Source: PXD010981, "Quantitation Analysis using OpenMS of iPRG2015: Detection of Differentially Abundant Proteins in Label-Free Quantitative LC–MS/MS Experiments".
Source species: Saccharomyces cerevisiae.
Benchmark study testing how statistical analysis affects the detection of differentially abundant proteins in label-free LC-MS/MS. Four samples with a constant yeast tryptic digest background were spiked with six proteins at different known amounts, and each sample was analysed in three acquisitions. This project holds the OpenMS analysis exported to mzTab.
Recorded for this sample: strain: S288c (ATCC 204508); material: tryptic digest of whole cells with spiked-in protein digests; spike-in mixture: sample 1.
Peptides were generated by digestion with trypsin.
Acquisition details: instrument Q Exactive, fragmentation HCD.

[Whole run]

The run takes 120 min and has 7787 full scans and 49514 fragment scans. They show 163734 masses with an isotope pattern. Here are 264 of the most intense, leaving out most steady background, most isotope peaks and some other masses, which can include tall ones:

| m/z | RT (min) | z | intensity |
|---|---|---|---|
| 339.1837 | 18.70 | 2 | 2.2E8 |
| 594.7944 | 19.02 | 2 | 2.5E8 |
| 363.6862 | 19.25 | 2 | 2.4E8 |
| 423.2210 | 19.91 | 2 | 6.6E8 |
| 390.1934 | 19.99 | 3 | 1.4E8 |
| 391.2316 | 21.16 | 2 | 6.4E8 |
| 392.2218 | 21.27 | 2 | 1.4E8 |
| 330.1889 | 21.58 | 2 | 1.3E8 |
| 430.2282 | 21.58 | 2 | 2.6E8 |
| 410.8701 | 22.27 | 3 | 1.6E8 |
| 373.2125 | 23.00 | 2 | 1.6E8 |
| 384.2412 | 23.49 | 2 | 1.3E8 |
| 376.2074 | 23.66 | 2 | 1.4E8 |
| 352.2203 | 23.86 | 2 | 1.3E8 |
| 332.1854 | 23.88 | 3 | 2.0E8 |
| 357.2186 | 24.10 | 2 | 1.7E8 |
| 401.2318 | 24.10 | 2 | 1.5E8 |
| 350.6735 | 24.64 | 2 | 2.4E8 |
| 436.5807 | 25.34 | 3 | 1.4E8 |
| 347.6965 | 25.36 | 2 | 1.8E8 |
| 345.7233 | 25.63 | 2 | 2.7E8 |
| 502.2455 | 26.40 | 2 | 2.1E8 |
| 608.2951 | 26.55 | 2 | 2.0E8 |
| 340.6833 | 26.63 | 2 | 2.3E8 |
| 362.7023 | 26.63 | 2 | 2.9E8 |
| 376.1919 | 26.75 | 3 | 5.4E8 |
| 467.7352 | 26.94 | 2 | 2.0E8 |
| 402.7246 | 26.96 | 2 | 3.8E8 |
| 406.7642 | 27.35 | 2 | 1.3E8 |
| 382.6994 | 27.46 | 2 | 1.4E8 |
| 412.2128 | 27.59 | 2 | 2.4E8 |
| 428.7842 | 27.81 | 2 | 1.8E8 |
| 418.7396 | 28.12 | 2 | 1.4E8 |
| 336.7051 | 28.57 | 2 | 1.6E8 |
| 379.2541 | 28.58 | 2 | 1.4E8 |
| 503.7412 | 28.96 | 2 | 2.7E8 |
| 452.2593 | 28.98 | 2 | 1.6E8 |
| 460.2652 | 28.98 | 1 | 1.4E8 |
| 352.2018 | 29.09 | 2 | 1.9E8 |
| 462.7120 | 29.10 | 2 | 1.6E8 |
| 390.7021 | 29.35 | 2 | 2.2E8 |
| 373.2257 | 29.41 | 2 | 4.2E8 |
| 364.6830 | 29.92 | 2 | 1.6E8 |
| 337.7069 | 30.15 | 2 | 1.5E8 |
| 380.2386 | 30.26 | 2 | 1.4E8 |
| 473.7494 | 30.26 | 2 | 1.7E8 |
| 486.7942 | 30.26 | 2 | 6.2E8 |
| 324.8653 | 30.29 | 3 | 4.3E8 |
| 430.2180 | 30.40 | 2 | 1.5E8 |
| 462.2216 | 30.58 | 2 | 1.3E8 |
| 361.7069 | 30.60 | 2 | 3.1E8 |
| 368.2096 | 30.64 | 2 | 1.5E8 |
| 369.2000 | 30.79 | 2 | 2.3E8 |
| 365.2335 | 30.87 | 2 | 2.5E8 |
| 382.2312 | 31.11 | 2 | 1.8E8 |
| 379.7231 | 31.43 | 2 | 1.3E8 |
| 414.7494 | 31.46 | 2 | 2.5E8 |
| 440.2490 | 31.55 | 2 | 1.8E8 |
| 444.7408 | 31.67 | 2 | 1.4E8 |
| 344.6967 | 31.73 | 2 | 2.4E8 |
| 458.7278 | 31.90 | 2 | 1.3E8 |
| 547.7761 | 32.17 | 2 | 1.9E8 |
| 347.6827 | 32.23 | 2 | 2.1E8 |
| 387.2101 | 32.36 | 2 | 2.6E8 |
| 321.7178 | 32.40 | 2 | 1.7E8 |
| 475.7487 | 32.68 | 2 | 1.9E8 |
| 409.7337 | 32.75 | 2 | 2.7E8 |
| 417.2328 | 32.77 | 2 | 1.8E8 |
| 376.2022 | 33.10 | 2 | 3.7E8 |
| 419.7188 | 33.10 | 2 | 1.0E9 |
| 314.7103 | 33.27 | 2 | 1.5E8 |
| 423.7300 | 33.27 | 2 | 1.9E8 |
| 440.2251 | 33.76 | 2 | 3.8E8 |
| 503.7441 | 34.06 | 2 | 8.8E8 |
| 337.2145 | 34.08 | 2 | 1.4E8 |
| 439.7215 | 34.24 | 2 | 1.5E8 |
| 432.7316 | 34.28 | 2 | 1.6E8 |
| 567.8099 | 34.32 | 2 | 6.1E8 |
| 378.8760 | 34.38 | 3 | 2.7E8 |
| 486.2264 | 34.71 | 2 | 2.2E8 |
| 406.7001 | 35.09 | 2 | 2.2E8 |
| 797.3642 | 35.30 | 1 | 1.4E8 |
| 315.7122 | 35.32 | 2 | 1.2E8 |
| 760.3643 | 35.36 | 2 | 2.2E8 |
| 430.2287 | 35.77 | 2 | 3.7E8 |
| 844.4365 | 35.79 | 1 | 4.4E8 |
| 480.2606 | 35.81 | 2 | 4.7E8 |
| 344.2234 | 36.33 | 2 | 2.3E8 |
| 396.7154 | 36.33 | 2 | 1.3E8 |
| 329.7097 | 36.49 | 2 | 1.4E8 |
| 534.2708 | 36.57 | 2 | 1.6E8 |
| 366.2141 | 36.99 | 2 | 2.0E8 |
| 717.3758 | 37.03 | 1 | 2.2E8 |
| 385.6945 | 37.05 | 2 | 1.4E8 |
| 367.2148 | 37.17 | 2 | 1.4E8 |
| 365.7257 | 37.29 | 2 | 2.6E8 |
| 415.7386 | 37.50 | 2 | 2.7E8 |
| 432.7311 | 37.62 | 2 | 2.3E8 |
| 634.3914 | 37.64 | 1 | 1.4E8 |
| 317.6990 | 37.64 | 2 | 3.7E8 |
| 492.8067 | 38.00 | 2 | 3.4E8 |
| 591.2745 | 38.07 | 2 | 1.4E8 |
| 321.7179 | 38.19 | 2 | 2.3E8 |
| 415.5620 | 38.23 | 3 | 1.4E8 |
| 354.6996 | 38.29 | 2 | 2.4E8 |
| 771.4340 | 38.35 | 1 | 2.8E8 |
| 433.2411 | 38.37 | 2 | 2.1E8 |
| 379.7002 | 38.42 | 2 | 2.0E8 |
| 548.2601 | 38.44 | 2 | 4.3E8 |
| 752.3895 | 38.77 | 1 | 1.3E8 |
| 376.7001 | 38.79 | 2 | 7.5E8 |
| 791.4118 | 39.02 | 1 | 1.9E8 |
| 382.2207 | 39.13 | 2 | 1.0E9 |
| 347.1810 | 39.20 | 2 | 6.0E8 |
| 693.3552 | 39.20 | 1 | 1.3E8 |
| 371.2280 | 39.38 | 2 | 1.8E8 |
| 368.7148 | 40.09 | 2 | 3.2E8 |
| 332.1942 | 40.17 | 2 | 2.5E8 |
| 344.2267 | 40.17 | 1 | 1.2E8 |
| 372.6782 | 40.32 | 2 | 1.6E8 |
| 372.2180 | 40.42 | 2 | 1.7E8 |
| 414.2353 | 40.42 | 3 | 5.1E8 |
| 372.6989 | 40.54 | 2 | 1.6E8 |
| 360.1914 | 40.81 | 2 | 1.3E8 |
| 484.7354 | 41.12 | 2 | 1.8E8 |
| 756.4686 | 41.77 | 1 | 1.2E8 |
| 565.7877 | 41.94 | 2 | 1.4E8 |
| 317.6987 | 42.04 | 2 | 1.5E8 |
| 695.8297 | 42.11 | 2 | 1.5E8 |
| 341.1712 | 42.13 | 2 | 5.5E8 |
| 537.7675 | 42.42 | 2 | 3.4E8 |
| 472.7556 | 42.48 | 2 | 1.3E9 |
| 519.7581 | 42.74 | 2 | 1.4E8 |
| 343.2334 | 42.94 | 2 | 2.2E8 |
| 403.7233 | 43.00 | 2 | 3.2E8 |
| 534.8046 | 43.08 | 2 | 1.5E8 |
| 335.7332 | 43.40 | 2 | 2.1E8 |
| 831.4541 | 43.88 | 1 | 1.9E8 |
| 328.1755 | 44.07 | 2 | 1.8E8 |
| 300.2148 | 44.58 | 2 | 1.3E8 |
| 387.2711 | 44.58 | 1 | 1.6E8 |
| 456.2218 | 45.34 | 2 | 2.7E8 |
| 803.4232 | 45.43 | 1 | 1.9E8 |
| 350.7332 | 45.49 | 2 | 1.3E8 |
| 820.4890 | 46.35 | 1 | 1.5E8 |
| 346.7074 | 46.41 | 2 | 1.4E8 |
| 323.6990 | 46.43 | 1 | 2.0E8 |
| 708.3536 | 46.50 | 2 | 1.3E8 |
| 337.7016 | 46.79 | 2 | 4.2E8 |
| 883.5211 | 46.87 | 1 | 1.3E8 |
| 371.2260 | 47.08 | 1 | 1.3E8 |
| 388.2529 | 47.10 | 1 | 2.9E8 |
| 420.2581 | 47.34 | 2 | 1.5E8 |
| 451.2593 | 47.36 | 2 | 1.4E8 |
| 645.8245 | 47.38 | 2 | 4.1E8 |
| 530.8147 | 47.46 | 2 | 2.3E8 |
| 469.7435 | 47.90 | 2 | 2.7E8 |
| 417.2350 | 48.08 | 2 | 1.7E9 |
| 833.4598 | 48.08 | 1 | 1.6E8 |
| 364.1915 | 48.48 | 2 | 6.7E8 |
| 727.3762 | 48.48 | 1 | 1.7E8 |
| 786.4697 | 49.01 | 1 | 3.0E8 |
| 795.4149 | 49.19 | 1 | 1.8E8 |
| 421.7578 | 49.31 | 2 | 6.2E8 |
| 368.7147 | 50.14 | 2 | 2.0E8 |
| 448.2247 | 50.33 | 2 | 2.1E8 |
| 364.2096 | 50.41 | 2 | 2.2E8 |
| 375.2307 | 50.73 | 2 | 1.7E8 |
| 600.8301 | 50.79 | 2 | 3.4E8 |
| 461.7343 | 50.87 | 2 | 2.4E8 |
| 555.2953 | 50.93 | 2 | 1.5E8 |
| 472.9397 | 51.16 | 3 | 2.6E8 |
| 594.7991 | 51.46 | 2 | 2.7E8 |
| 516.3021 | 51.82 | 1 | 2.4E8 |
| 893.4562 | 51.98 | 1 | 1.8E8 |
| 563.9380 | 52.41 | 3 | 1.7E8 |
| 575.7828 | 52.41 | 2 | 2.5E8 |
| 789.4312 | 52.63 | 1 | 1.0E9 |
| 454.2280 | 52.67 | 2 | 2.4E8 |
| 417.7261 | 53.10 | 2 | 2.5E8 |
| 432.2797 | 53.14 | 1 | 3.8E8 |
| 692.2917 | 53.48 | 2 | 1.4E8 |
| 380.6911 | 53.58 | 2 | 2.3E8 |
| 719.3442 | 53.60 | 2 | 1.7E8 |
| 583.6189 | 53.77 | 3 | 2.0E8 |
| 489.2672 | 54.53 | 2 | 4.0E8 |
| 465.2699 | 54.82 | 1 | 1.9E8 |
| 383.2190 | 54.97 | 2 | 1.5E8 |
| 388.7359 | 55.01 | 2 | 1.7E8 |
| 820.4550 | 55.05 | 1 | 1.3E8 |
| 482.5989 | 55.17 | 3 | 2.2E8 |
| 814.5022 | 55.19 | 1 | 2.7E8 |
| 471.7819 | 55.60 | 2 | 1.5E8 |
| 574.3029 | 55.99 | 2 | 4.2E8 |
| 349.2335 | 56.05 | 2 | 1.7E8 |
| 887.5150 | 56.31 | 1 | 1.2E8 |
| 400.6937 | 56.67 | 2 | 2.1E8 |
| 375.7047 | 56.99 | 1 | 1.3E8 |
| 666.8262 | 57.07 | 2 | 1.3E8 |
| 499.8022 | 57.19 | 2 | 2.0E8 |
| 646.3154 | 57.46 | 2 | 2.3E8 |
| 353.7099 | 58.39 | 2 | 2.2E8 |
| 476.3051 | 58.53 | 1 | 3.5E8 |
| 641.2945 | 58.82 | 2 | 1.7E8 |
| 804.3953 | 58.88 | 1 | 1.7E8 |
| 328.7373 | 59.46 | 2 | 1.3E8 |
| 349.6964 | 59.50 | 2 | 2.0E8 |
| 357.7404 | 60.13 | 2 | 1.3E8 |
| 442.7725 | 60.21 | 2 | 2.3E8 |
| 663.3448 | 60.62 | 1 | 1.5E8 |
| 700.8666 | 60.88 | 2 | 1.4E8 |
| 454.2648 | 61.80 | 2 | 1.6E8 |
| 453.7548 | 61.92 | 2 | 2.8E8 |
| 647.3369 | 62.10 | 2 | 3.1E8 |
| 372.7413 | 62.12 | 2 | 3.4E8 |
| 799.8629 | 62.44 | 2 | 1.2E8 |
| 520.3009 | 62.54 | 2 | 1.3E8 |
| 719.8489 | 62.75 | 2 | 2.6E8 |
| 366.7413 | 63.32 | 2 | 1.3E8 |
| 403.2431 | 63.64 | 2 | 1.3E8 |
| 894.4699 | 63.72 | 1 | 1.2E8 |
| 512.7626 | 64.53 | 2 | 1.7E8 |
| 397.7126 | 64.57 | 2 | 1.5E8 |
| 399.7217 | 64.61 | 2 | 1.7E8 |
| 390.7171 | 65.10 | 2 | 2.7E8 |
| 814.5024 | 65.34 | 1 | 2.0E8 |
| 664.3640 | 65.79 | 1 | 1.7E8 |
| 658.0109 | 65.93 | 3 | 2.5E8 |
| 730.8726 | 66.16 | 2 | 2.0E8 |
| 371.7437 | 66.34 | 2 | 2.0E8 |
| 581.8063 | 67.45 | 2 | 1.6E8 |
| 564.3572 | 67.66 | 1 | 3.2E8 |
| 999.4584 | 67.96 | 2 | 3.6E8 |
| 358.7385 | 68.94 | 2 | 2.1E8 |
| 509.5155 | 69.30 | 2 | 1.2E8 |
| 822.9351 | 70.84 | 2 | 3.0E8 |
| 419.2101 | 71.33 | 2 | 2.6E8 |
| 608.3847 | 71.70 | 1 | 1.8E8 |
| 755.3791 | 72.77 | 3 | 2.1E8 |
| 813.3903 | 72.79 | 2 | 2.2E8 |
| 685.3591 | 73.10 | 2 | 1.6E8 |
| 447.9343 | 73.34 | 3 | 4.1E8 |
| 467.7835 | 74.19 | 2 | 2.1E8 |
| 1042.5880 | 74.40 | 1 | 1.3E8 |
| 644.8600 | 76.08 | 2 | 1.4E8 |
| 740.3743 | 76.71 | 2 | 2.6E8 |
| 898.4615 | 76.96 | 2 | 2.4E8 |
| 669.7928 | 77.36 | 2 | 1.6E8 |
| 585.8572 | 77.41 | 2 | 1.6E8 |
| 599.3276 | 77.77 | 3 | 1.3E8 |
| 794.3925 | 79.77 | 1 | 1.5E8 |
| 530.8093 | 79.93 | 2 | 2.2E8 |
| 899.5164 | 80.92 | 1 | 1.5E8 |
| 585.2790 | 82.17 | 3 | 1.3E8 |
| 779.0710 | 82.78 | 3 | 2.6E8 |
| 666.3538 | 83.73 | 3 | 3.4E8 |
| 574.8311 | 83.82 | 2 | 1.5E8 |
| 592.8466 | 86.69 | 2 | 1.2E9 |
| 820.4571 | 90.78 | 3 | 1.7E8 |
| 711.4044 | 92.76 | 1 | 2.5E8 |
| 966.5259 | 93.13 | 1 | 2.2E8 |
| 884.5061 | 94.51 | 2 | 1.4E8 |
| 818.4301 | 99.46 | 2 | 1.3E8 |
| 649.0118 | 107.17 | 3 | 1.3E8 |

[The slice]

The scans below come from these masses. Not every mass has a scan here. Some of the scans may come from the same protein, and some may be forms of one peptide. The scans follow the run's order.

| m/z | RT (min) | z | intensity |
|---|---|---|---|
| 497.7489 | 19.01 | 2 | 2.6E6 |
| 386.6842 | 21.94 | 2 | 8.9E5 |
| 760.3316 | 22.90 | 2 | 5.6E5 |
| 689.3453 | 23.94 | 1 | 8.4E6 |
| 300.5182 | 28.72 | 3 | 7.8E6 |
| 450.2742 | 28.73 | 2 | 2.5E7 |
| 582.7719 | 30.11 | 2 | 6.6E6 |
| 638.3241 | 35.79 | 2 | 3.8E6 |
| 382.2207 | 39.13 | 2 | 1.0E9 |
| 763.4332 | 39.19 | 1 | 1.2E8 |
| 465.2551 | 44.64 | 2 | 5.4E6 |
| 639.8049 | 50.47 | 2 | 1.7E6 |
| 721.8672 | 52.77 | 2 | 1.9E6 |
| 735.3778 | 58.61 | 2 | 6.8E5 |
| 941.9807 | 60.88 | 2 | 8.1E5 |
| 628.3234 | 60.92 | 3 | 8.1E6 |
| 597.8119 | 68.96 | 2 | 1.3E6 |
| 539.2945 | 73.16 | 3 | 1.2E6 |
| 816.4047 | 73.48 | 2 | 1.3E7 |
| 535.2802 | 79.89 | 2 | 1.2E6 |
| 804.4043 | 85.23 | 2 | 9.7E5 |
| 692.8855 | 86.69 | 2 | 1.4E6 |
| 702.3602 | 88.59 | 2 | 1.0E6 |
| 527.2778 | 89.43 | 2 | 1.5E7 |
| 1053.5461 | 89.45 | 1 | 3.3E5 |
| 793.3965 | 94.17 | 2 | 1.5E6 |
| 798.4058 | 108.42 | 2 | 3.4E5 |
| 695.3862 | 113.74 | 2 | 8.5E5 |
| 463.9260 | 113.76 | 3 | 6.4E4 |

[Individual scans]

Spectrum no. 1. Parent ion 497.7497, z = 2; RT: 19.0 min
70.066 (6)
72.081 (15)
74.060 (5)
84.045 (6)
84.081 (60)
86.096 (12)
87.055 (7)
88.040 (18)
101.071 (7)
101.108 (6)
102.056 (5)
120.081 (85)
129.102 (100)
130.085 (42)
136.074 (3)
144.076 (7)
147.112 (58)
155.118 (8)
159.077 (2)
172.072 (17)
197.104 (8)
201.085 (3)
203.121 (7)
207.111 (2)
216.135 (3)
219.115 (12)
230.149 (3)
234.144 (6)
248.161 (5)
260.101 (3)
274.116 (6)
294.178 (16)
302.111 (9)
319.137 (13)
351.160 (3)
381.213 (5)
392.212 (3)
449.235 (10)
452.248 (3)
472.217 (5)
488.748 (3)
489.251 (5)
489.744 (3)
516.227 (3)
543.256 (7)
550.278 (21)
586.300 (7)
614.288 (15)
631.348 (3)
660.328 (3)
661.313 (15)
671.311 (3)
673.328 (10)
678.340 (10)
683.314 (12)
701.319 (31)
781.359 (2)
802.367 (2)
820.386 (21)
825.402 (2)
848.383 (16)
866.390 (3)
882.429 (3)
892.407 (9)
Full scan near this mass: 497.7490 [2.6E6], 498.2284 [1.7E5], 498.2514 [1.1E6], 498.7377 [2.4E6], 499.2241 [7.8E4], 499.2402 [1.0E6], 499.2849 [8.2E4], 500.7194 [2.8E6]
Fragment assignments: 147.11 = y1, 294.18 = y2, 381.21 = y3, 452.25 = y4, 781.36 = y7, 472.22 = b4, 543.26 = b5, 614.29 = b6, 701.32 = b7, 351.16 = b7(2+), 848.38 = b8, 129.10 = y1-18, 130.09 = y1-17, 197.10 = b2-17, 683.31 = b7-18, 673.33 = a7, 488.75 = prec-18(2+), 84.05 = immonium E-18, 84.08 = immonium K-17, 101.11 = immonium K, 102.06 = immonium E, 120.08 = immonium F
Ranking:
- GREEAASFK (prob. 99%)
From: Probable proteasome subunit alpha type-7 (PRE10, P21242)
Likely interfering peptide: NGFQTGSASK [z=2] - 172.07 = b2, 234.14 = y2, 319.14 = b3, 392.21 = y4, 449.24 = y5, 550.28 = y6, 678.34 = y7, 825.40 = y8, 882.43 = y9

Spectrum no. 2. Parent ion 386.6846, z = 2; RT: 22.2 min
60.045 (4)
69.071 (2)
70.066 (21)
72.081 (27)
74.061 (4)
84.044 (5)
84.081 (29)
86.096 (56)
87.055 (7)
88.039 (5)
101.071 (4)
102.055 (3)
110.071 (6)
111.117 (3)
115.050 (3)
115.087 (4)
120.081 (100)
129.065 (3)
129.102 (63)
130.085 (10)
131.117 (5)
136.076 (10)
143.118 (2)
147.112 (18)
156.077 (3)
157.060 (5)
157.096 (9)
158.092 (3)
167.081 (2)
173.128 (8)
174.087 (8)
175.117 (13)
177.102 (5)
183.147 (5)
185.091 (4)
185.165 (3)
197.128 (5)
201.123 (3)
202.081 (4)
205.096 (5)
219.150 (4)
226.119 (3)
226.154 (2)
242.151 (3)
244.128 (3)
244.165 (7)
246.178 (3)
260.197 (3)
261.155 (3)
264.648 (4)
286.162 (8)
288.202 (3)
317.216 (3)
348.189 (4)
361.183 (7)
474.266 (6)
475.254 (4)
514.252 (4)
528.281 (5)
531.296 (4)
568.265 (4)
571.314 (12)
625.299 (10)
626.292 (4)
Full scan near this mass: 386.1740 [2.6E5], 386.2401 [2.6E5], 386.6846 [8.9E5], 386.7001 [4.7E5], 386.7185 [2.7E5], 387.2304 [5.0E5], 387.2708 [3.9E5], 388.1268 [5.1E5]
Fragment assignments: 147.11 = y1, 261.16 = y2, 348.19 = y3, 568.27 = y5, 625.30 = y6, 205.10 = b2, 129.10 = y1-18, 130.09 = y1-17, 244.13 = y2-17, 177.10 = a2, 60.05 = immonium S, 84.08 = immonium K-17, 87.06 = immonium N, 120.08 = immonium F, 136.08 = immonium Y
Ranking:
- FGGYSNK (prob. 99%)
From: Trehalose synthase complex regulatory subunit TSL1 (TSL1, P38427)

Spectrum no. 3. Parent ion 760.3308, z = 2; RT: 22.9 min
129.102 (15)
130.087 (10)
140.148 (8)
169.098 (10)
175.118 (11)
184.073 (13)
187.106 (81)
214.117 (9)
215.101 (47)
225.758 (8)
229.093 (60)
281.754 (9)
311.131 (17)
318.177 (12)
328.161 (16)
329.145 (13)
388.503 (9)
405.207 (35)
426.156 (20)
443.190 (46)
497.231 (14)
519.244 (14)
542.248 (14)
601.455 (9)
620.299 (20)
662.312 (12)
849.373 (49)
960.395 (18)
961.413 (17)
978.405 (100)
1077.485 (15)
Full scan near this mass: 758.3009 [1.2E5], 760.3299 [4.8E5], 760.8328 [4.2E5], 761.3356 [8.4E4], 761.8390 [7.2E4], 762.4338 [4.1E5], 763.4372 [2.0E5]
Fragment assignments: 318.18 = y3, 405.21 = y4, 519.24 = y5, 620.30 = y6, 849.37 = y8, 978.41 = y9, 1077.49 = y10, 215.10 = b2, 329.15 = b3, 443.19 = b4, 542.25 = b5, 129.10 = y1-18, 130.09 = y1-17, 960.40 = y9-18, 311.13 = b3-18, 426.16 = b4-17, 187.11 = a2, 214.12 = int VN, 229.09 = int NN, 328.16 = int VNN
Ranking:
- DVNNVENDTNSGNK (prob. 99%)
From: Diphthine--ammonia ligase (DPH6, Q12429)

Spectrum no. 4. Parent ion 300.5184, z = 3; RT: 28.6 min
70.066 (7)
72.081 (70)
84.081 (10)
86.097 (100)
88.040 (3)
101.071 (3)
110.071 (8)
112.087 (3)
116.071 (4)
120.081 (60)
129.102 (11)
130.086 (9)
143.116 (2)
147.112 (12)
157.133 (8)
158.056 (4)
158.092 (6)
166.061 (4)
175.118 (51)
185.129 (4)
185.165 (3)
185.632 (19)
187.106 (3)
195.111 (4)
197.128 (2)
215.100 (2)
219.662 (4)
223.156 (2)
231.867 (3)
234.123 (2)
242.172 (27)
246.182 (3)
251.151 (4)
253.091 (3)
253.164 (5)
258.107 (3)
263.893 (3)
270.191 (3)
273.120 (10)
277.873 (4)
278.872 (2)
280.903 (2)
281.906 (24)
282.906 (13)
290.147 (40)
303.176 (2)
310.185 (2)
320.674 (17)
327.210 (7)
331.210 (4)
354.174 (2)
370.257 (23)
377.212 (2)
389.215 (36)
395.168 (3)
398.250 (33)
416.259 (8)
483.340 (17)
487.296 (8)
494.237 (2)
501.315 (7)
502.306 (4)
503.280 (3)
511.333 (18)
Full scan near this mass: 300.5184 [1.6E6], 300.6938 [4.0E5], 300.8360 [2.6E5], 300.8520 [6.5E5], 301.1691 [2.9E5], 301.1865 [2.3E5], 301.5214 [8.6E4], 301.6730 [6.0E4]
Fragment assignments: 175.12 = y1, 290.15 = y2, 389.22 = y3, 195.11 = y3(2+), 502.31 = y4, 270.19 = b2, 327.21 = b3, 398.25 = b4, 511.33 = b5, 158.09 = y1-17, 273.12 = y2-17, 253.16 = b2-17, 310.19 = b3-17, 370.26 = a4, 483.34 = a5, 157.13 = int AL-28, 185.13 = int AL, 187.11 = int VD-28, 215.10 = int VD, 72.08 = immonium V, 86.10 = immonium L/I, 88.04 = immonium D, 112.09 = immonium R-17
Ranking:
- LRGALVDR (prob. 99%)
From: Small ribosomal subunit protein uS2A (RPS0A, P32905) (or a close relative)

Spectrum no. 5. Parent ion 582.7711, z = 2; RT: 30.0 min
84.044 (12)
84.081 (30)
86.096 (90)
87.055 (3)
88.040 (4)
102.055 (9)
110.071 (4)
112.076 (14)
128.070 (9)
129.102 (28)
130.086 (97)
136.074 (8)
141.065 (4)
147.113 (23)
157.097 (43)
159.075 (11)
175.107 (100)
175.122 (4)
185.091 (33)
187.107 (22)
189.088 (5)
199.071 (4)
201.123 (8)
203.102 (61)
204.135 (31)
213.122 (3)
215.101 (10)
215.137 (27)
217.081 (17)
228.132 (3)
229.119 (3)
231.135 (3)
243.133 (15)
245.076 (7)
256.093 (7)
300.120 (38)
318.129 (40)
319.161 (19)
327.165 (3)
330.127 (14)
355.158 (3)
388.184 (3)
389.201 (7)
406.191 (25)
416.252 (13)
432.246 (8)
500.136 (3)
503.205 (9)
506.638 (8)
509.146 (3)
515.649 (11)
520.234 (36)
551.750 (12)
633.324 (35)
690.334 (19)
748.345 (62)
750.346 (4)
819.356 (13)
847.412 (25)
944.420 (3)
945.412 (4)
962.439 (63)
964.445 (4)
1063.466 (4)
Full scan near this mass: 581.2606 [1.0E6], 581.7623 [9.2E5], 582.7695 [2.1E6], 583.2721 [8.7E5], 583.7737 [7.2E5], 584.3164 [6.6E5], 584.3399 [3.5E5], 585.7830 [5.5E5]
Fragment assignments: 147.11 = y1, 204.14 = y2, 319.16 = y3, 406.19 = y4, 520.23 = y5, 633.32 = y6, 748.35 = y7, 847.41 = y8, 962.44 = y9, 203.10 = b2, 318.13 = b3, 129.10 = y1-18, 130.09 = y1-17, 187.11 = y2-17, 388.18 = y4-18, 503.21 = y5-17, 944.42 = y9-18, 945.41 = y9-17, 185.09 = b2-18, 300.12 = b3-18, 175.11 = a2, 189.09 = int TD-28, 199.07 = int TD-18, 201.12 = int DL-28, 215.10 = int DV, 217.08 = int TD, 228.13 = int LN, 229.12 = int DL, 330.13 = int DVD, 84.08 = immonium K-17, 86.10 = immonium L/I, 87.06 = immonium N, 88.04 = immonium D
Ranking:
- TTDVDLNSDGK (prob. 99%)
From: Ubiquitin-binding protein CUE5 (CUE5, Q08412)

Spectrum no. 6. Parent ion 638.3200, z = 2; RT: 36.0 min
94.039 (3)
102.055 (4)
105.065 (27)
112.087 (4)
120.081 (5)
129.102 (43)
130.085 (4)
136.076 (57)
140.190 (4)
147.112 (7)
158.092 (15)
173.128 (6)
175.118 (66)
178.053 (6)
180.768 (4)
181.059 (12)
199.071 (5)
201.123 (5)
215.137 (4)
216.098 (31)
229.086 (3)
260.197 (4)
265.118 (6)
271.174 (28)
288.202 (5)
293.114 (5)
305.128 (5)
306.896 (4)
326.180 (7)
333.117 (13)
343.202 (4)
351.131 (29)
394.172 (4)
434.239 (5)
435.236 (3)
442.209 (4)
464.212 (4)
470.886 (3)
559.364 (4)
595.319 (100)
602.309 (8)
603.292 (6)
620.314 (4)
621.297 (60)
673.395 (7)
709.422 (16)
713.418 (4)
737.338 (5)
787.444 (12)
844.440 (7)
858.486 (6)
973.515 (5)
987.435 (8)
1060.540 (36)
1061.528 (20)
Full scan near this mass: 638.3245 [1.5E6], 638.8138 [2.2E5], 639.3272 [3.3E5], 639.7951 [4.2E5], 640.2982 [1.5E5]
Fragment assignments: 175.12 = y1, 288.20 = y2, 559.36 = y5, 673.40 = y6, 787.44 = y7, 858.49 = y8, 973.52 = y9, 1060.54 = y10, 216.10 = b2, 158.09 = y1-17, 271.17 = y2-17, 199.07 = b2-17, 112.09 = immonium R-17
Ranking:
- SQSDANNSALLR (prob. 90%)
From: Dual specificity protein phosphatase PPS1 (PPS1, P38148)

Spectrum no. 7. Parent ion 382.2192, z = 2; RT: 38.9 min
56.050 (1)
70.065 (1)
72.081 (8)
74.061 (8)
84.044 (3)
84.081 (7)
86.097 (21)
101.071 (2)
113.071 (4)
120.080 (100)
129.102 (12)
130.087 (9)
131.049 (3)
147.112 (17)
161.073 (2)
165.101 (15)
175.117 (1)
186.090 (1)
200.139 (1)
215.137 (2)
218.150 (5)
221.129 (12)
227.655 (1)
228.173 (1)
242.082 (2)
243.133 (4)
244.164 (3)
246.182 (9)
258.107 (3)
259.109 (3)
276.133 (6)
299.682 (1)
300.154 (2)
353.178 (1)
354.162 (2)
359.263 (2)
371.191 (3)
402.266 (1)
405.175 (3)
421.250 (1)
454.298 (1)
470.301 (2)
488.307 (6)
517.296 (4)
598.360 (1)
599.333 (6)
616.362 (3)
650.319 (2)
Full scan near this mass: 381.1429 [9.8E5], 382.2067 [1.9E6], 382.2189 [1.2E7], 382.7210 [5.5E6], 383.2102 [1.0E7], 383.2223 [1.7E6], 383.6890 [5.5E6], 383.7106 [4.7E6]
Fragment assignments: 147.11 = y1, 246.18 = y2, 359.26 = y3, 616.36 = y6, 405.18 = b4, 129.10 = y1-18, 130.09 = y1-17, 598.36 = y6-18, 599.33 = y6-17, 299.68 = y6-18(2+), 258.11 = int ADA, 300.15 = int DAI, 371.19 = int ADAI, 72.08 = immonium V, 84.08 = immonium K-17, 86.10 = immonium L/I, 120.08 = immonium F
Ranking:
- FADAIVK (prob. 98%)
From: Trehalose synthase complex regulatory subunit TSL1 (TSL1, P38427)

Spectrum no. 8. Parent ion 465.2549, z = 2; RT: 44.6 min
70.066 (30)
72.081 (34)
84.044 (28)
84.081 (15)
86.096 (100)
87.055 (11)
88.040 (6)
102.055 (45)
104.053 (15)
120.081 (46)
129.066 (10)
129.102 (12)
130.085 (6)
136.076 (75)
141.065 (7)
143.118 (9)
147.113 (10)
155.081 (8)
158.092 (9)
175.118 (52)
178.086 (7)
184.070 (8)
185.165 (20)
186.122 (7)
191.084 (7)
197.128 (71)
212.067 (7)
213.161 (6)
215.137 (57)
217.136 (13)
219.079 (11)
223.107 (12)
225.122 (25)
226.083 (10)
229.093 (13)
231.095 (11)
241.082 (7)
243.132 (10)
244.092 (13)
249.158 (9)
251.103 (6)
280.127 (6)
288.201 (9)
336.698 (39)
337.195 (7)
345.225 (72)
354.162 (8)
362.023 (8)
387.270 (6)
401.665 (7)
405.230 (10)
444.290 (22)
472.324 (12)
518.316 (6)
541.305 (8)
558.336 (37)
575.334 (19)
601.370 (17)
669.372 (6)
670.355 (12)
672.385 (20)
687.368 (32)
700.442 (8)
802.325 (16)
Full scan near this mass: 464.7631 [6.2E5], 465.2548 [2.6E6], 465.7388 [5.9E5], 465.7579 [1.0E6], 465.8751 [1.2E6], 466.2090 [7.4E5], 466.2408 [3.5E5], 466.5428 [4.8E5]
Fragment assignments: 175.12 = y1, 288.20 = y2, 345.23 = y3, 444.29 = y4, 558.34 = y5, 687.37 = y6, 243.13 = b2, 158.09 = y1-17, 541.31 = y5-17, 225.12 = b2-18, 354.16 = b3-18, 102.06 = a1, 215.14 = a2, 226.08 = int EN-18, 244.09 = int EN, 72.08 = immonium V, 84.04 = immonium E-18, 86.10 = immonium L/I, 87.06 = immonium N
Ranking:
- ELENVGIR (prob. 99%)
From: Ribosome-interacting GTPase 2 (RBG2, P53295)

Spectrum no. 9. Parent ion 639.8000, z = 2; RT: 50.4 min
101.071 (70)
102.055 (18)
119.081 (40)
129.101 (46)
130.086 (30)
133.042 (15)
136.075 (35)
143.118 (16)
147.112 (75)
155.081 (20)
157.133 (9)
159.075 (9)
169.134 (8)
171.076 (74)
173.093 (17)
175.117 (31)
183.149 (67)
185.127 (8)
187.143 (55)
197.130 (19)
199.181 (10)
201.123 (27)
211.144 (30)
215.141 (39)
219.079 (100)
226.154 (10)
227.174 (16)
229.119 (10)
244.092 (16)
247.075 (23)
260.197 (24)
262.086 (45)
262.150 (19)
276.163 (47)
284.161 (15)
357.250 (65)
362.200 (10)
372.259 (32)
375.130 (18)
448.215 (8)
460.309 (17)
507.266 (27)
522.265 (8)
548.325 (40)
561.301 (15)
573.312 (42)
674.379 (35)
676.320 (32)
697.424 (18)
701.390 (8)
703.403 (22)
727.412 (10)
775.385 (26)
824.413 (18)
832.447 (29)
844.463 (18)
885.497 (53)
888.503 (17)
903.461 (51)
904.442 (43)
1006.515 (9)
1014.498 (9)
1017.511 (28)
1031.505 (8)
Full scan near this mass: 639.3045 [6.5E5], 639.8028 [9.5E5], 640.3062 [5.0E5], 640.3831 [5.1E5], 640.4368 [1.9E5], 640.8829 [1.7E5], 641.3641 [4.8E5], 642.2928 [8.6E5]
Fragment assignments: 175.12 = y1, 276.16 = y2, 676.32 = y6, 775.39 = y7, 904.44 = y8, 1017.51 = y9, 262.09 = b2, 102.06 = immonium E, 133.04 = immonium C(cam)
Ranking:
- TC[Carbamidomethyl]LEVGEVDTR (prob. 90%)
From: Protein farnesyltransferase subunit beta (RAM1, P22007)

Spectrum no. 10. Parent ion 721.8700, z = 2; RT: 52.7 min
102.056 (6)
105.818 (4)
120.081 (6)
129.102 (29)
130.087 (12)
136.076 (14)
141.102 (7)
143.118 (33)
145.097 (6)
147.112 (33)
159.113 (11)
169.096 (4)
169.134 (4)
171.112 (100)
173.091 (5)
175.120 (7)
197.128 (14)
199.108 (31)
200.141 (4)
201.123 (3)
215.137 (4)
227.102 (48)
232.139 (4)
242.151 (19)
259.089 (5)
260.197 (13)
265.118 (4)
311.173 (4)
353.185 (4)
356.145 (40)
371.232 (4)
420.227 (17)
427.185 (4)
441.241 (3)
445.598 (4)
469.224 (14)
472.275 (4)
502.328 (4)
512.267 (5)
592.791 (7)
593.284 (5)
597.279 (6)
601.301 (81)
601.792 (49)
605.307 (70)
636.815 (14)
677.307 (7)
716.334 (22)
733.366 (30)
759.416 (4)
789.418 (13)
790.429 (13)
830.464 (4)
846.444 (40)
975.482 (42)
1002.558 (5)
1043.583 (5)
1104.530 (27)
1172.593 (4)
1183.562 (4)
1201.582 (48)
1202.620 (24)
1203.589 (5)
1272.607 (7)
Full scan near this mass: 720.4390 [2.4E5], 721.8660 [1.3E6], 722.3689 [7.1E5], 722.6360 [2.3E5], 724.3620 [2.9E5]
Fragment assignments: 147.11 = y1, 260.20 = y2, 420.23 = y3, 605.31 = y5, 733.37 = y6, 846.44 = y7, 975.48 = y8, 1104.53 = y9, 1201.58 = y10, 601.30 = y10(2+), 1272.61 = y11, 636.82 = y11(2+), 171.11 = b2, 242.15 = b3, 597.28 = b6, 129.10 = y1-18, 130.09 = y1-17, 716.33 = y6-17, 592.79 = y10-17(2+), 143.12 = a2, 141.10 = int AP-28, 169.10 = int AP, 199.11 = int PE-28, 227.10 = int PE, 259.09 = int EE, 356.15 = int PEE, 102.06 = immonium E
Ranking:
- VAAPEELQGQC[Carbamidomethyl]LK (prob. 99%)
From: Transcriptional modulator WTM2 (WTM2, Q12206)

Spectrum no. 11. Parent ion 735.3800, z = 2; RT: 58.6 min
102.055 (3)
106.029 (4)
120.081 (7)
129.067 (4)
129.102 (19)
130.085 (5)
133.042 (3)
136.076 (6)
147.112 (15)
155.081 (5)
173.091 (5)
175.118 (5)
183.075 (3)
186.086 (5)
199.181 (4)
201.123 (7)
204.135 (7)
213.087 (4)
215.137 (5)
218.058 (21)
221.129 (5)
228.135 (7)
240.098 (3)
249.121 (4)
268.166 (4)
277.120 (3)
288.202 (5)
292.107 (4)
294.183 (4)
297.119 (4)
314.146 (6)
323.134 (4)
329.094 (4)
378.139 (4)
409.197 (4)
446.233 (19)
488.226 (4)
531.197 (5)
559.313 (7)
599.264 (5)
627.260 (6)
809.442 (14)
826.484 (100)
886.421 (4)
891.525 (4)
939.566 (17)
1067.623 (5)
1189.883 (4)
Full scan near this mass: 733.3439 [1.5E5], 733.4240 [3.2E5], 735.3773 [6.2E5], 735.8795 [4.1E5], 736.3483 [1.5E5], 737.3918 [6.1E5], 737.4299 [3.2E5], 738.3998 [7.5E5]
Fragment assignments: 147.11 = y1, 446.23 = y4, 559.31 = y5, 826.48 = y8, 939.57 = y9, 1067.62 = y10, 218.06 = b2, 531.20 = b5, 129.10 = y1-18, 130.09 = y1-17, 201.12 = y2-17, 809.44 = y8-17, 627.26 = b6-17, 155.08 = int PG, 186.09 = int GQ, 228.14 = int IN, 268.17 = int IPG, 314.15 = int GQQ, 133.04 = immonium C(cam)
Ranking:
- GC[Carbamidomethyl]GQQIPGLINNAK (prob. 99%)
From: Calnexin homolog (CNE1, P27825)

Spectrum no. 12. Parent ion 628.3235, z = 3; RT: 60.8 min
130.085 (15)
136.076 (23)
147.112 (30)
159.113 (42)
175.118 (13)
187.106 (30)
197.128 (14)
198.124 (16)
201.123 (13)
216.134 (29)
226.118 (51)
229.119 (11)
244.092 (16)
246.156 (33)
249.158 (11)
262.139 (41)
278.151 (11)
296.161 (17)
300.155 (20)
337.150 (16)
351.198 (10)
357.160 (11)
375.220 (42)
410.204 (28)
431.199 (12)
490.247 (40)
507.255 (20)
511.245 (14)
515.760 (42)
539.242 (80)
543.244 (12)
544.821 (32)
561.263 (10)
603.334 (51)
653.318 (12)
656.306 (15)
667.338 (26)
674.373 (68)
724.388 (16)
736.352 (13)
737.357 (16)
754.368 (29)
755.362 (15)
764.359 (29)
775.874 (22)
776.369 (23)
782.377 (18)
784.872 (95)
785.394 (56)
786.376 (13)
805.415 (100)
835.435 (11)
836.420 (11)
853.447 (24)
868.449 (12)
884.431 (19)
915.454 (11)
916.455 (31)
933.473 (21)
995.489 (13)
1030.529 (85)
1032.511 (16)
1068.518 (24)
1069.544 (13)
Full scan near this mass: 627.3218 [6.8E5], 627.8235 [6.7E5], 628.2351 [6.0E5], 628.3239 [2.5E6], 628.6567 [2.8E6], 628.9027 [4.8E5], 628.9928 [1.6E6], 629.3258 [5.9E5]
Fragment assignments: 147.11 = y1, 262.14 = y2, 375.22 = y3, 490.25 = y4, 603.33 = y5, 674.37 = y6, 805.42 = y7, 933.47 = y8, 1030.53 = y9, 515.76 = y9(2+), 736.35 = y13(2+), 784.87 = y14(2+), 187.11 = b2, 724.39 = b7, 853.45 = b8, 130.09 = y1-17, 915.45 = y8-18, 916.46 = y8-17, 507.26 = y9-17(2+), 775.87 = y14-18(2+), 776.37 = y14-17(2+), 246.16 = b5-18(2+), 835.44 = b8-18, 836.42 = b8-17, 159.11 = a2, 198.12 = int PQ-28, 201.12 = int LD-28, 216.13 = int SK, 226.12 = int PQ, 229.12 = int LD, 244.09 = int NE, 278.15 = int PPT-18, 296.16 = int PPT, 300.16 = int ALD, 357.16 = int PQM, 410.20 = int PPTN, 539.24 = int PPTNE, 656.31 = int PQMALD
Ranking:
- VSKPPTNEPQMALDLDK (prob. 99%)
From: Coatomer subunit zeta (RET3, P53600)

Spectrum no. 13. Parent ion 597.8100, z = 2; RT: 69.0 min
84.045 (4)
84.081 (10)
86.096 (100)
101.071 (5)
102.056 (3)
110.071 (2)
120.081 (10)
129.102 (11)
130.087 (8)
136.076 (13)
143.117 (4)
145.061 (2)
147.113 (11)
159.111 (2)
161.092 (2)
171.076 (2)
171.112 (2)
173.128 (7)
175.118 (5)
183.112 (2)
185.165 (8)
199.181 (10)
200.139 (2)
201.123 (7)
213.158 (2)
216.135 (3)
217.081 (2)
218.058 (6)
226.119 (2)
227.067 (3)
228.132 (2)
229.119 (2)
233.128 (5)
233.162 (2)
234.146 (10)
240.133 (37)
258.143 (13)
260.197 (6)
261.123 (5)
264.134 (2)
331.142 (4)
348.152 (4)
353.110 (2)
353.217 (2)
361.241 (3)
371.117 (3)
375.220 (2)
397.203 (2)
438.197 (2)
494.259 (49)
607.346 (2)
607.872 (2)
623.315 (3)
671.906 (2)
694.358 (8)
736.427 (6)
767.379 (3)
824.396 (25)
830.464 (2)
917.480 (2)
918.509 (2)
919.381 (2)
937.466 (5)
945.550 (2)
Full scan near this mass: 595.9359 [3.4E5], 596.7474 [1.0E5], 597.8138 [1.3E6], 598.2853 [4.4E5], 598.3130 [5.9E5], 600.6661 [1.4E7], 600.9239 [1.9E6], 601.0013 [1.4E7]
Fragment assignments: 147.11 = y1, 234.15 = y2, 397.20 = y3, 494.26 = y4, 607.35 = y5, 767.38 = y6, 824.40 = y7, 937.47 = y8, 145.06 = b2, 258.14 = b3, 129.10 = y1-18, 130.09 = y1-17, 216.14 = y2-18, 240.13 = b3-18, 353.22 = b4-18, 143.12 = int IG-28, 171.11 = int IG, 173.13 = int SL-28, 183.11 = int SL-18, 201.12 = int SL, 218.06 = int GC[Carbamidomethyl], 233.13 = int PY-28, 261.12 = int PY, 331.14 = int IGC[Carbamidomethyl], 348.15 = int PYS, 84.08 = immonium K-17, 86.10 = immonium L/I, 136.08 = immonium Y
Ranking:
- GSLIGC[Carbamidomethyl]IPYSK (prob. 99%)
From: Nucleoporin ASM4 (ASM4, Q05166)

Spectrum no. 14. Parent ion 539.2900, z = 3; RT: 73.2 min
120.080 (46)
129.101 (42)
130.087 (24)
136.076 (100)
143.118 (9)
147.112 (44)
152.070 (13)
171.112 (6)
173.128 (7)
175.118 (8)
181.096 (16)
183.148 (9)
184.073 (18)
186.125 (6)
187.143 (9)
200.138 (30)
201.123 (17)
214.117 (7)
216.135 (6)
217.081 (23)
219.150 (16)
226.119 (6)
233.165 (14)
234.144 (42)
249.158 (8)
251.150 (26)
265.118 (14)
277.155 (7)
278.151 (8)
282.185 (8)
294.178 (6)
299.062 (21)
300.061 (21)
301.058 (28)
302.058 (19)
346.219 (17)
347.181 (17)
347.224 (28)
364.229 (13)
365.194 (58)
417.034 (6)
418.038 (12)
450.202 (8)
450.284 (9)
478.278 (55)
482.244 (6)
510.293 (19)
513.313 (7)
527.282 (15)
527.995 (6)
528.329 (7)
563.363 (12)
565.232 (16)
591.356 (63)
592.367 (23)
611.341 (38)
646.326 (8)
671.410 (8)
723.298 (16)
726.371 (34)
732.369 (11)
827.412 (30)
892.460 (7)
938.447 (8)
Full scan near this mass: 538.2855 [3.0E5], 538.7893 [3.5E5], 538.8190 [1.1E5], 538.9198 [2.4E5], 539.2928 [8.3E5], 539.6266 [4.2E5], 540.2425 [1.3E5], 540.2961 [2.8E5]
Fragment assignments: 147.11 = y1, 234.14 = y2, 347.22 = y3, 510.29 = y4, 611.34 = y5, 726.37 = y6, 827.41 = y7, 365.19 = b3, 478.28 = b4, 591.36 = b5, 129.10 = y1-18, 130.09 = y1-17, 216.14 = y2-18, 347.18 = b3-18, 200.14 = a2, 450.28 = a4, 563.36 = a5, 173.13 = int LS-28, 201.12 = int LS, 217.08 = int TD, 249.16 = int YL-28, 251.15 = int LH, 265.12 = int TY, 277.16 = int YL, 136.08 = immonium Y
Ranking:
- NLHLLPTTDTYLSK (prob. 90%)
From: Transcription factor IIIB 70 kDa subunit (BRF1, P29056)

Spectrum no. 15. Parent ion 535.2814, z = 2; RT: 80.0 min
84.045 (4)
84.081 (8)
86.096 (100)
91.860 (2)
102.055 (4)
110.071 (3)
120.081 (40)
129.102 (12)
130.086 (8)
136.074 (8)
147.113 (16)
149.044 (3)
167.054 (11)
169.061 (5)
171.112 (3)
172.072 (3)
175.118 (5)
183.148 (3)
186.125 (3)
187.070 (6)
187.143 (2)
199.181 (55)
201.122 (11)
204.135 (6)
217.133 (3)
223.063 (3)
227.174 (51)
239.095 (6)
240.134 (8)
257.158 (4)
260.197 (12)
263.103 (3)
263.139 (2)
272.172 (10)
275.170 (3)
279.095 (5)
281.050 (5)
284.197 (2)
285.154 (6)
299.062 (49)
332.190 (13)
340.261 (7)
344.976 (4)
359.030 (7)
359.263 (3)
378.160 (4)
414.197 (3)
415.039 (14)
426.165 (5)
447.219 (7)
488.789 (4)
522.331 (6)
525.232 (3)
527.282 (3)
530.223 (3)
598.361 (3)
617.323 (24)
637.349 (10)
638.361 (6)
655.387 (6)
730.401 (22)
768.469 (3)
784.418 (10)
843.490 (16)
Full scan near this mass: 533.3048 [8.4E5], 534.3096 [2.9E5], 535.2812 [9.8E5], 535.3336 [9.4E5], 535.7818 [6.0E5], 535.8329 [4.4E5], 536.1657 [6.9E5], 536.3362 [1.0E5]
Fragment assignments: 147.11 = y1, 260.20 = y2, 359.26 = y3, 522.33 = y4, 637.35 = y5, 784.42 = y6, 187.07 = b2, 129.10 = y1-18, 130.09 = y1-17, 169.06 = b2-18, 530.22 = b5-18, 102.06 = a1, 426.17 = int FDY, 525.23 = int VFDY, 84.05 = immonium E-18, 84.08 = immonium K-17, 86.10 = immonium L/I, 120.08 = immonium F, 136.07 = immonium Y
Ranking:
- EGVFDYVIK (prob. 99%)
From: DASH complex subunit SPC34 (SPC34, P36131)

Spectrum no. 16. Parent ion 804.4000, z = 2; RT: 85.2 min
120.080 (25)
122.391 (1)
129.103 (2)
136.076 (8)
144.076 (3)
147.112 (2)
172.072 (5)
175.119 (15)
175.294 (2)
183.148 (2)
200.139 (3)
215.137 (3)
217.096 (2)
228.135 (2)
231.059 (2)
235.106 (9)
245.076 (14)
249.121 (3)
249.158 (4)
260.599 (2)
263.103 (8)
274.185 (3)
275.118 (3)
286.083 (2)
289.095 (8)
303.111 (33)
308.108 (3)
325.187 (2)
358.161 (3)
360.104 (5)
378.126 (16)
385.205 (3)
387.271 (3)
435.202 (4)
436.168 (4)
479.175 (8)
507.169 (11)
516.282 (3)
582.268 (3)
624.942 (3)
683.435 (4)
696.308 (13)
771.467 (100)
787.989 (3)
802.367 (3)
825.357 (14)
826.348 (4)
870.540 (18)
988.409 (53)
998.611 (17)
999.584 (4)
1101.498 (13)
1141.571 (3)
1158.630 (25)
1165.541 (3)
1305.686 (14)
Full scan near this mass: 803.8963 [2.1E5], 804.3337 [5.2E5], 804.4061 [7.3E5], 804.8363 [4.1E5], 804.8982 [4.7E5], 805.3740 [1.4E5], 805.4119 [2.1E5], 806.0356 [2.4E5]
Fragment assignments: 175.12 = y1, 274.19 = y2, 387.27 = y3, 771.47 = y7, 870.54 = y8, 998.61 = y9, 1158.63 = y10, 1305.69 = y11, 172.07 = b2, 303.11 = b3, 286.08 = b3-17, 144.08 = a2, 275.12 = a3, 200.14 = int QV-28, 228.14 = int QV, 289.10 = int C[Carbamidomethyl]Q, 308.11 = int FC[Carbamidomethyl], 325.19 = int QVP, 385.21 = int PSSL, 436.17 = int FC[Carbamidomethyl]Q, 120.08 = immonium F
Ranking:
- NGMFC[Carbamidomethyl]QVPSSLIVR (prob. 99%)
From: Exosome complex component RRP4 (RRP4, P38792)
Likely interfering peptide: FDDEIYENFMER [z=2] - 263.10 = b2, 378.13 = b3, 435.20 = y3, 507.17 = b4, 582.27 = y4, 825.36 = y6, 1101.50 = y8

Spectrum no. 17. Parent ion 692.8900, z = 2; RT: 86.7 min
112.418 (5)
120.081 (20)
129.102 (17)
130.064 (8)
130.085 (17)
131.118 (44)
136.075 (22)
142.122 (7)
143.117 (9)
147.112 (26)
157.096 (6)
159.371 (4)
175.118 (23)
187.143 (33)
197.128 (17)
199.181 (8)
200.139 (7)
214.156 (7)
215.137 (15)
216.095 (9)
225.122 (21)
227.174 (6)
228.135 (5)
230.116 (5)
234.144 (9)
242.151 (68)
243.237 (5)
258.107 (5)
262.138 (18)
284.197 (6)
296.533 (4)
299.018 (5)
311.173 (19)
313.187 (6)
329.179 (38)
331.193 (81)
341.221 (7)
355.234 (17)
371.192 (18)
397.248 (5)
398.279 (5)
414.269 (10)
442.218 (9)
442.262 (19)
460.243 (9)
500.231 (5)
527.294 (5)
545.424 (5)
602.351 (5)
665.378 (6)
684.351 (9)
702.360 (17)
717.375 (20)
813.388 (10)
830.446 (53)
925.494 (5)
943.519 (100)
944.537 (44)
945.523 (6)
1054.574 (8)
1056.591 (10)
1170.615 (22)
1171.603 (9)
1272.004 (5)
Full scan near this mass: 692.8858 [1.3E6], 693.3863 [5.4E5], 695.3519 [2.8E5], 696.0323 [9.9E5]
Fragment assignments: 147.11 = y1, 234.14 = y2, 331.19 = y3, 460.24 = y4, 702.36 = y6, 943.52 = y8, 1056.59 = y9, 1170.62 = y10, 215.14 = b2, 329.18 = b3, 442.26 = b4, 1054.57 = b9, 129.10 = y1-18, 130.09 = y1-17, 313.19 = y3-18, 442.22 = y4-18, 684.35 = y6-18, 813.39 = y7-17, 925.49 = y8-18, 197.13 = b2-18, 311.17 = b3-18, 187.14 = a2, 414.27 = a4, 199.18 = int LL-28, 200.14 = int NL-28, 214.16 = int LQ-28, 216.10 = int TN, 227.17 = int LL, 228.14 = int NL, 242.15 = int LQ, 258.11 = int QE, 355.23 = int LLQ, 371.19 = int LQE, 500.23 = int QELE
Ranking:
- ITNLLQELEPSK (prob. 90%)
From: Killer toxin-resistance protein 5 (KRE5, P22023)

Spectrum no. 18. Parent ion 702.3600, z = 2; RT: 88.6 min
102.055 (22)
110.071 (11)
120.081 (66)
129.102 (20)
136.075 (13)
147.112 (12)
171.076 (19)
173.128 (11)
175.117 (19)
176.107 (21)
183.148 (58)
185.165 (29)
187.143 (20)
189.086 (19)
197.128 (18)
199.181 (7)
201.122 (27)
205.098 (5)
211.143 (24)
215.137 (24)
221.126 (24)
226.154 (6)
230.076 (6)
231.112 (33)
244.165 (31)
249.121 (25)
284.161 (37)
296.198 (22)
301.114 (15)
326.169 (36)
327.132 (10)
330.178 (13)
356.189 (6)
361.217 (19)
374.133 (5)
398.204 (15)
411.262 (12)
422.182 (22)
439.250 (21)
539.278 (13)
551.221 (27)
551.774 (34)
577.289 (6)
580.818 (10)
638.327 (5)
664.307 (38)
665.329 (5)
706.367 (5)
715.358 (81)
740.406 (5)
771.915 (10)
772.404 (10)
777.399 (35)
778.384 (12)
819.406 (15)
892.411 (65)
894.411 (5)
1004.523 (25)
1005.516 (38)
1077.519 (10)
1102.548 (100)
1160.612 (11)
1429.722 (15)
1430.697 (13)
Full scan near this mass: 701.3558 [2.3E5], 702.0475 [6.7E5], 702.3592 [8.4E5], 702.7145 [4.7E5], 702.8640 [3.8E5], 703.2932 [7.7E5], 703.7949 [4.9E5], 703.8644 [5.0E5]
Fragment assignments: 175.12 = y1, 422.18 = y3, 551.22 = y4, 664.31 = y5, 777.40 = y6, 892.41 = y7, 1005.52 = y8, 1102.55 = y9, 551.77 = y9(2+), 189.09 = b2, 740.41 = b7, 171.08 = b2-18, 284.16 = b3-18, 326.17 = int PID, 439.25 = int LPID, 102.06 = immonium E
Ranking:
- STLPIDLLESC[Carbamidomethyl]R (prob. 99%)
From: General transcription and DNA repair factor IIH subunit TFB1 (TFB1, P32776)

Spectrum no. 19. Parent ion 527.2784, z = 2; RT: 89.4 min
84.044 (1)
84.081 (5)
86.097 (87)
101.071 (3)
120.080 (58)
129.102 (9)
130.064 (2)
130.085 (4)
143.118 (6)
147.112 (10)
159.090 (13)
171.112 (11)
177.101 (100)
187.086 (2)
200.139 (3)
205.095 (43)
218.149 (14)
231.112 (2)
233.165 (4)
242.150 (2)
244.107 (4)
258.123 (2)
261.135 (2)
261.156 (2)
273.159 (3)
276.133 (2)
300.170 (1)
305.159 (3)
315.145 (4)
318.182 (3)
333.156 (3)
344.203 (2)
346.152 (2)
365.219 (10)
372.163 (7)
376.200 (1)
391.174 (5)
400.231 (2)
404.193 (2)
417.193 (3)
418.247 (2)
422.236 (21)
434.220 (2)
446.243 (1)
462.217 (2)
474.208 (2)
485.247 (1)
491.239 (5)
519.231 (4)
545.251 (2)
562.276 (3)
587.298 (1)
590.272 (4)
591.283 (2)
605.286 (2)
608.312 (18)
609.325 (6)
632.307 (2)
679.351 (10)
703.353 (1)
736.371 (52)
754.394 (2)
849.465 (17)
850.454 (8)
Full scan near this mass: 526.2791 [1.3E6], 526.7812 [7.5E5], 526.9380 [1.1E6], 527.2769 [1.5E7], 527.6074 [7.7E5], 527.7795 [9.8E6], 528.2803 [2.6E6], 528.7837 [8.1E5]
Fragment assignments: 147.11 = y1, 218.15 = y2, 365.22 = y3, 422.24 = y4, 608.31 = y5, 679.35 = y6, 736.37 = y7, 849.47 = y8, 205.10 = b2, 318.18 = b3, 446.24 = b5, 632.31 = b6, 129.10 = y1-18, 130.09 = y1-17, 200.14 = y2-18, 591.28 = y5-17, 187.09 = b2-18, 300.17 = b3-18, 177.10 = a2, 143.12 = int LG-28, 171.11 = int LG, 242.15 = int LGA, 244.11 = int WG, 258.12 = int AW, 276.13 = int GFA, 315.15 = int GAW, 372.16 = int GAWG, 391.17 = int WGF, 84.08 = immonium K-17, 86.10 = immonium L/I, 120.08 = immonium F, 159.09 = immonium W
Ranking:
- GFLGAWGFAK (prob. 99%)
From: Coatomer subunit zeta (RET3, P53600)

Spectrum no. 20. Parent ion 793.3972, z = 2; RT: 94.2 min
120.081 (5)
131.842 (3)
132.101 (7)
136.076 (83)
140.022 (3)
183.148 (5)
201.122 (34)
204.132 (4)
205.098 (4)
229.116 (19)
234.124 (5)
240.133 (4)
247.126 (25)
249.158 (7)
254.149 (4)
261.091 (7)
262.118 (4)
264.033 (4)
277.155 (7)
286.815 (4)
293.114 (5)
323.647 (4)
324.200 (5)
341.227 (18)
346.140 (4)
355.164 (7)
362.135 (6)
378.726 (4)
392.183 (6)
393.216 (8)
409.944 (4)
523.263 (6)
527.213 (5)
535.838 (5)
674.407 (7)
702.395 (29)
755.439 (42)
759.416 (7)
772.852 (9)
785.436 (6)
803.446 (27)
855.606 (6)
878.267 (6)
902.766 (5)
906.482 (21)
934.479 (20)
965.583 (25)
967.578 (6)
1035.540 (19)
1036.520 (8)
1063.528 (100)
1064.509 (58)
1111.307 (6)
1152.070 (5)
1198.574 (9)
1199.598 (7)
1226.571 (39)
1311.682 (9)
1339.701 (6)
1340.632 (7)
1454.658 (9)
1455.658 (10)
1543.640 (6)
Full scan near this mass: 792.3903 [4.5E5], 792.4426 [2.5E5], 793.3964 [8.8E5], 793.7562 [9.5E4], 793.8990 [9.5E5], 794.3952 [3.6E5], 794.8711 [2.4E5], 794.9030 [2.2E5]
Fragment assignments: 132.10 = y1, 247.13 = y2, 341.23 = b3, 702.40 = b6, 803.45 = b7, 934.48 = b8, 1063.53 = b9, 1226.57 = b10, 229.12 = y2-18, 1340.63 = y11-18, 324.20 = b3-17, 785.44 = b7-18, 393.22 = b7-18(2+), 523.26 = b9-18(2+), 906.48 = a8, 249.16 = int YL-28, 261.09 = int ME, 277.16 = int YL, 293.11 = int EY, 362.14 = int TME, 392.18 = int YLD, 136.08 = immonium Y
Ranking:
- RALPTYTMEYLDI (prob. 99%)
From: U3 small nucleolar RNA-associated protein 8 (UTP8, P53276)

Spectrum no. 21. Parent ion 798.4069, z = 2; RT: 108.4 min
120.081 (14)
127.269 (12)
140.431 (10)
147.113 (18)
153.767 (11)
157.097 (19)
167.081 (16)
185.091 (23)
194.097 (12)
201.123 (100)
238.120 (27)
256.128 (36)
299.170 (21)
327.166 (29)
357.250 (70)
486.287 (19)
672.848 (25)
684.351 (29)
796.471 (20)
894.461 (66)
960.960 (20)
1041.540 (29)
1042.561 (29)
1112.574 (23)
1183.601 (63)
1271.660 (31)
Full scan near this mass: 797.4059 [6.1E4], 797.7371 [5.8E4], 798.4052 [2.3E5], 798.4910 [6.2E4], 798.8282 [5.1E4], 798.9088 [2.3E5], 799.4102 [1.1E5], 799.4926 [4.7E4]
Fragment assignments: 147.11 = y1, 357.25 = y3, 486.29 = y4, 894.46 = y7, 1041.54 = y8, 1112.57 = y9, 1183.60 = y10, 684.35 = y12(2+), 201.12 = a2, 157.10 = int PS-28, 167.08 = int PS-18, 185.09 = int PS, 238.12 = int PSA-18, 256.13 = int PSA, 327.17 = int PSAA, 120.08 = immonium F
Ranking:
- DIPSAAFNFFEPIK (prob. 99%)
From: Nucleoporin POM152 (POM152, P39685)

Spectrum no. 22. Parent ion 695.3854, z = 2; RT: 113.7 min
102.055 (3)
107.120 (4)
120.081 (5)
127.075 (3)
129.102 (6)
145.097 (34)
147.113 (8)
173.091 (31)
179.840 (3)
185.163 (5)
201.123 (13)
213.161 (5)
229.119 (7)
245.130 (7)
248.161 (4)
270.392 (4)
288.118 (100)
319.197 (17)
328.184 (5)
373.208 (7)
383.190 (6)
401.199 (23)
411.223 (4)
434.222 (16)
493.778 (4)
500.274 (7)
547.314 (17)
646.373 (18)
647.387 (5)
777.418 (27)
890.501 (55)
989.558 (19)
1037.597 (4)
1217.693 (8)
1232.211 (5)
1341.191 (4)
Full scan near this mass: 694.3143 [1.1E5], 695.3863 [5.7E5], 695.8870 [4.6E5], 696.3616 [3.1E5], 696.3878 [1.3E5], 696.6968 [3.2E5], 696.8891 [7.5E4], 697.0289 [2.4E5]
Fragment assignments: 147.11 = y1, 248.16 = y2, 319.20 = y3, 434.22 = y4, 547.31 = y5, 646.37 = y6, 777.42 = y7, 890.50 = y8, 989.56 = y9, 1217.69 = y11, 173.09 = b2, 288.12 = b3, 401.20 = b4, 500.27 = b5, 129.10 = y1-18, 383.19 = b4-18, 145.10 = a2, 373.21 = a4, 185.16 = int LV-28, 201.12 = int DL-28, 213.16 = int LV, 229.12 = int DL, 245.13 = int LM, 328.18 = int DLV
Ranking:
- TADLVLMVLDATK (prob. 99%)
From: Ribosome-interacting GTPase 2 (RBG2, P53295)

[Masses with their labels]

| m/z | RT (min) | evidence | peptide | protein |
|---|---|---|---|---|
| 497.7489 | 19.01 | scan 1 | GREEAASFK | PRE10 |
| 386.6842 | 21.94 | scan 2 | FGGYSNK | TSL1 |
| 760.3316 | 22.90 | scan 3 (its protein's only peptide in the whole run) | DVNNVENDTNSGNK | DPH6 (rests on one peptide) |
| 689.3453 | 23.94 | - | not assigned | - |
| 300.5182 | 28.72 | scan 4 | LRGALVDR | RPS0A (or a close relative) |
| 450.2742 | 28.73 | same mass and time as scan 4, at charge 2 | LRGALVDR | RPS0A (or a close relative) |
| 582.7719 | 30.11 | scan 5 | TTDVDLNSDGK | CUE5 |
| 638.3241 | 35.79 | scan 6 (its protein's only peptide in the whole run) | SQSDANNSALLR | PPS1 (rests on one peptide) |
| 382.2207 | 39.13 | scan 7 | FADAIVK | TSL1 |
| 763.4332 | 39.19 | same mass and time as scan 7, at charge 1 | FADAIVK | TSL1 |
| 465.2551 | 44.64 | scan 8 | ELENVGIR | RBG2 |
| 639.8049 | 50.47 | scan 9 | TC[Carbamidomethyl]LEVGEVDTR | RAM1 |
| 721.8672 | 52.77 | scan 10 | VAAPEELQGQC[Carbamidomethyl]LK | WTM2 |
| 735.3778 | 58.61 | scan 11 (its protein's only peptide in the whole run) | GC[Carbamidomethyl]GQQIPGLINNAK | CNE1 (rests on one peptide) |
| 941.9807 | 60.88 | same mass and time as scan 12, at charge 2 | VSKPPTNEPQMALDLDK | RET3 |
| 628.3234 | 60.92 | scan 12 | VSKPPTNEPQMALDLDK | RET3 |
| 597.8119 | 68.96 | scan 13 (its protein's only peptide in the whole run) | GSLIGC[Carbamidomethyl]IPYSK | ASM4 (rests on one peptide) |
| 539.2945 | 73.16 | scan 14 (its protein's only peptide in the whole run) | NLHLLPTTDTYLSK | BRF1 (rests on one peptide) |
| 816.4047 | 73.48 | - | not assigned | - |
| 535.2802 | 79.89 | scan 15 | EGVFDYVIK | SPC34 |
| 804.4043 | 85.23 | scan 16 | NGMFC[Carbamidomethyl]QVPSSLIVR | RRP4 |
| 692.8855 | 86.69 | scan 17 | ITNLLQELEPSK | KRE5 |
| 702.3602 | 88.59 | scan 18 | STLPIDLLESC[Carbamidomethyl]R | TFB1 |
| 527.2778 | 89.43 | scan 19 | GFLGAWGFAK | RET3 |
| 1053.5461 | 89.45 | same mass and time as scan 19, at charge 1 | GFLGAWGFAK | RET3 |
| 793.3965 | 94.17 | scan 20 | RALPTYTMEYLDI | UTP8 |
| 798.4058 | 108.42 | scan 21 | DIPSAAFNFFEPIK | POM152 |
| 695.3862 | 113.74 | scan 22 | TADLVLMVLDATK | RBG2 |
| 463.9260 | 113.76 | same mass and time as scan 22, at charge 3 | TADLVLMVLDATK | RBG2 |

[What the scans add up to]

- Scans 2 and 7: 2 peptides of Trehalose synthase complex regulatory subunit TSL1 (TSL1, P38427). These scans cover residues 319-325 and 461-467 of its 1098 residues.
- Scans 8 and 22: 2 peptides of Ribosome-interacting GTPase 2 (RBG2, P53295). These scans cover residues 140-152 and 163-170 of its 368 residues.
- Scans 12 and 19: 2 peptides of Coatomer subunit zeta (RET3, P53600). These scans cover residues 152-178 of its 189 residues.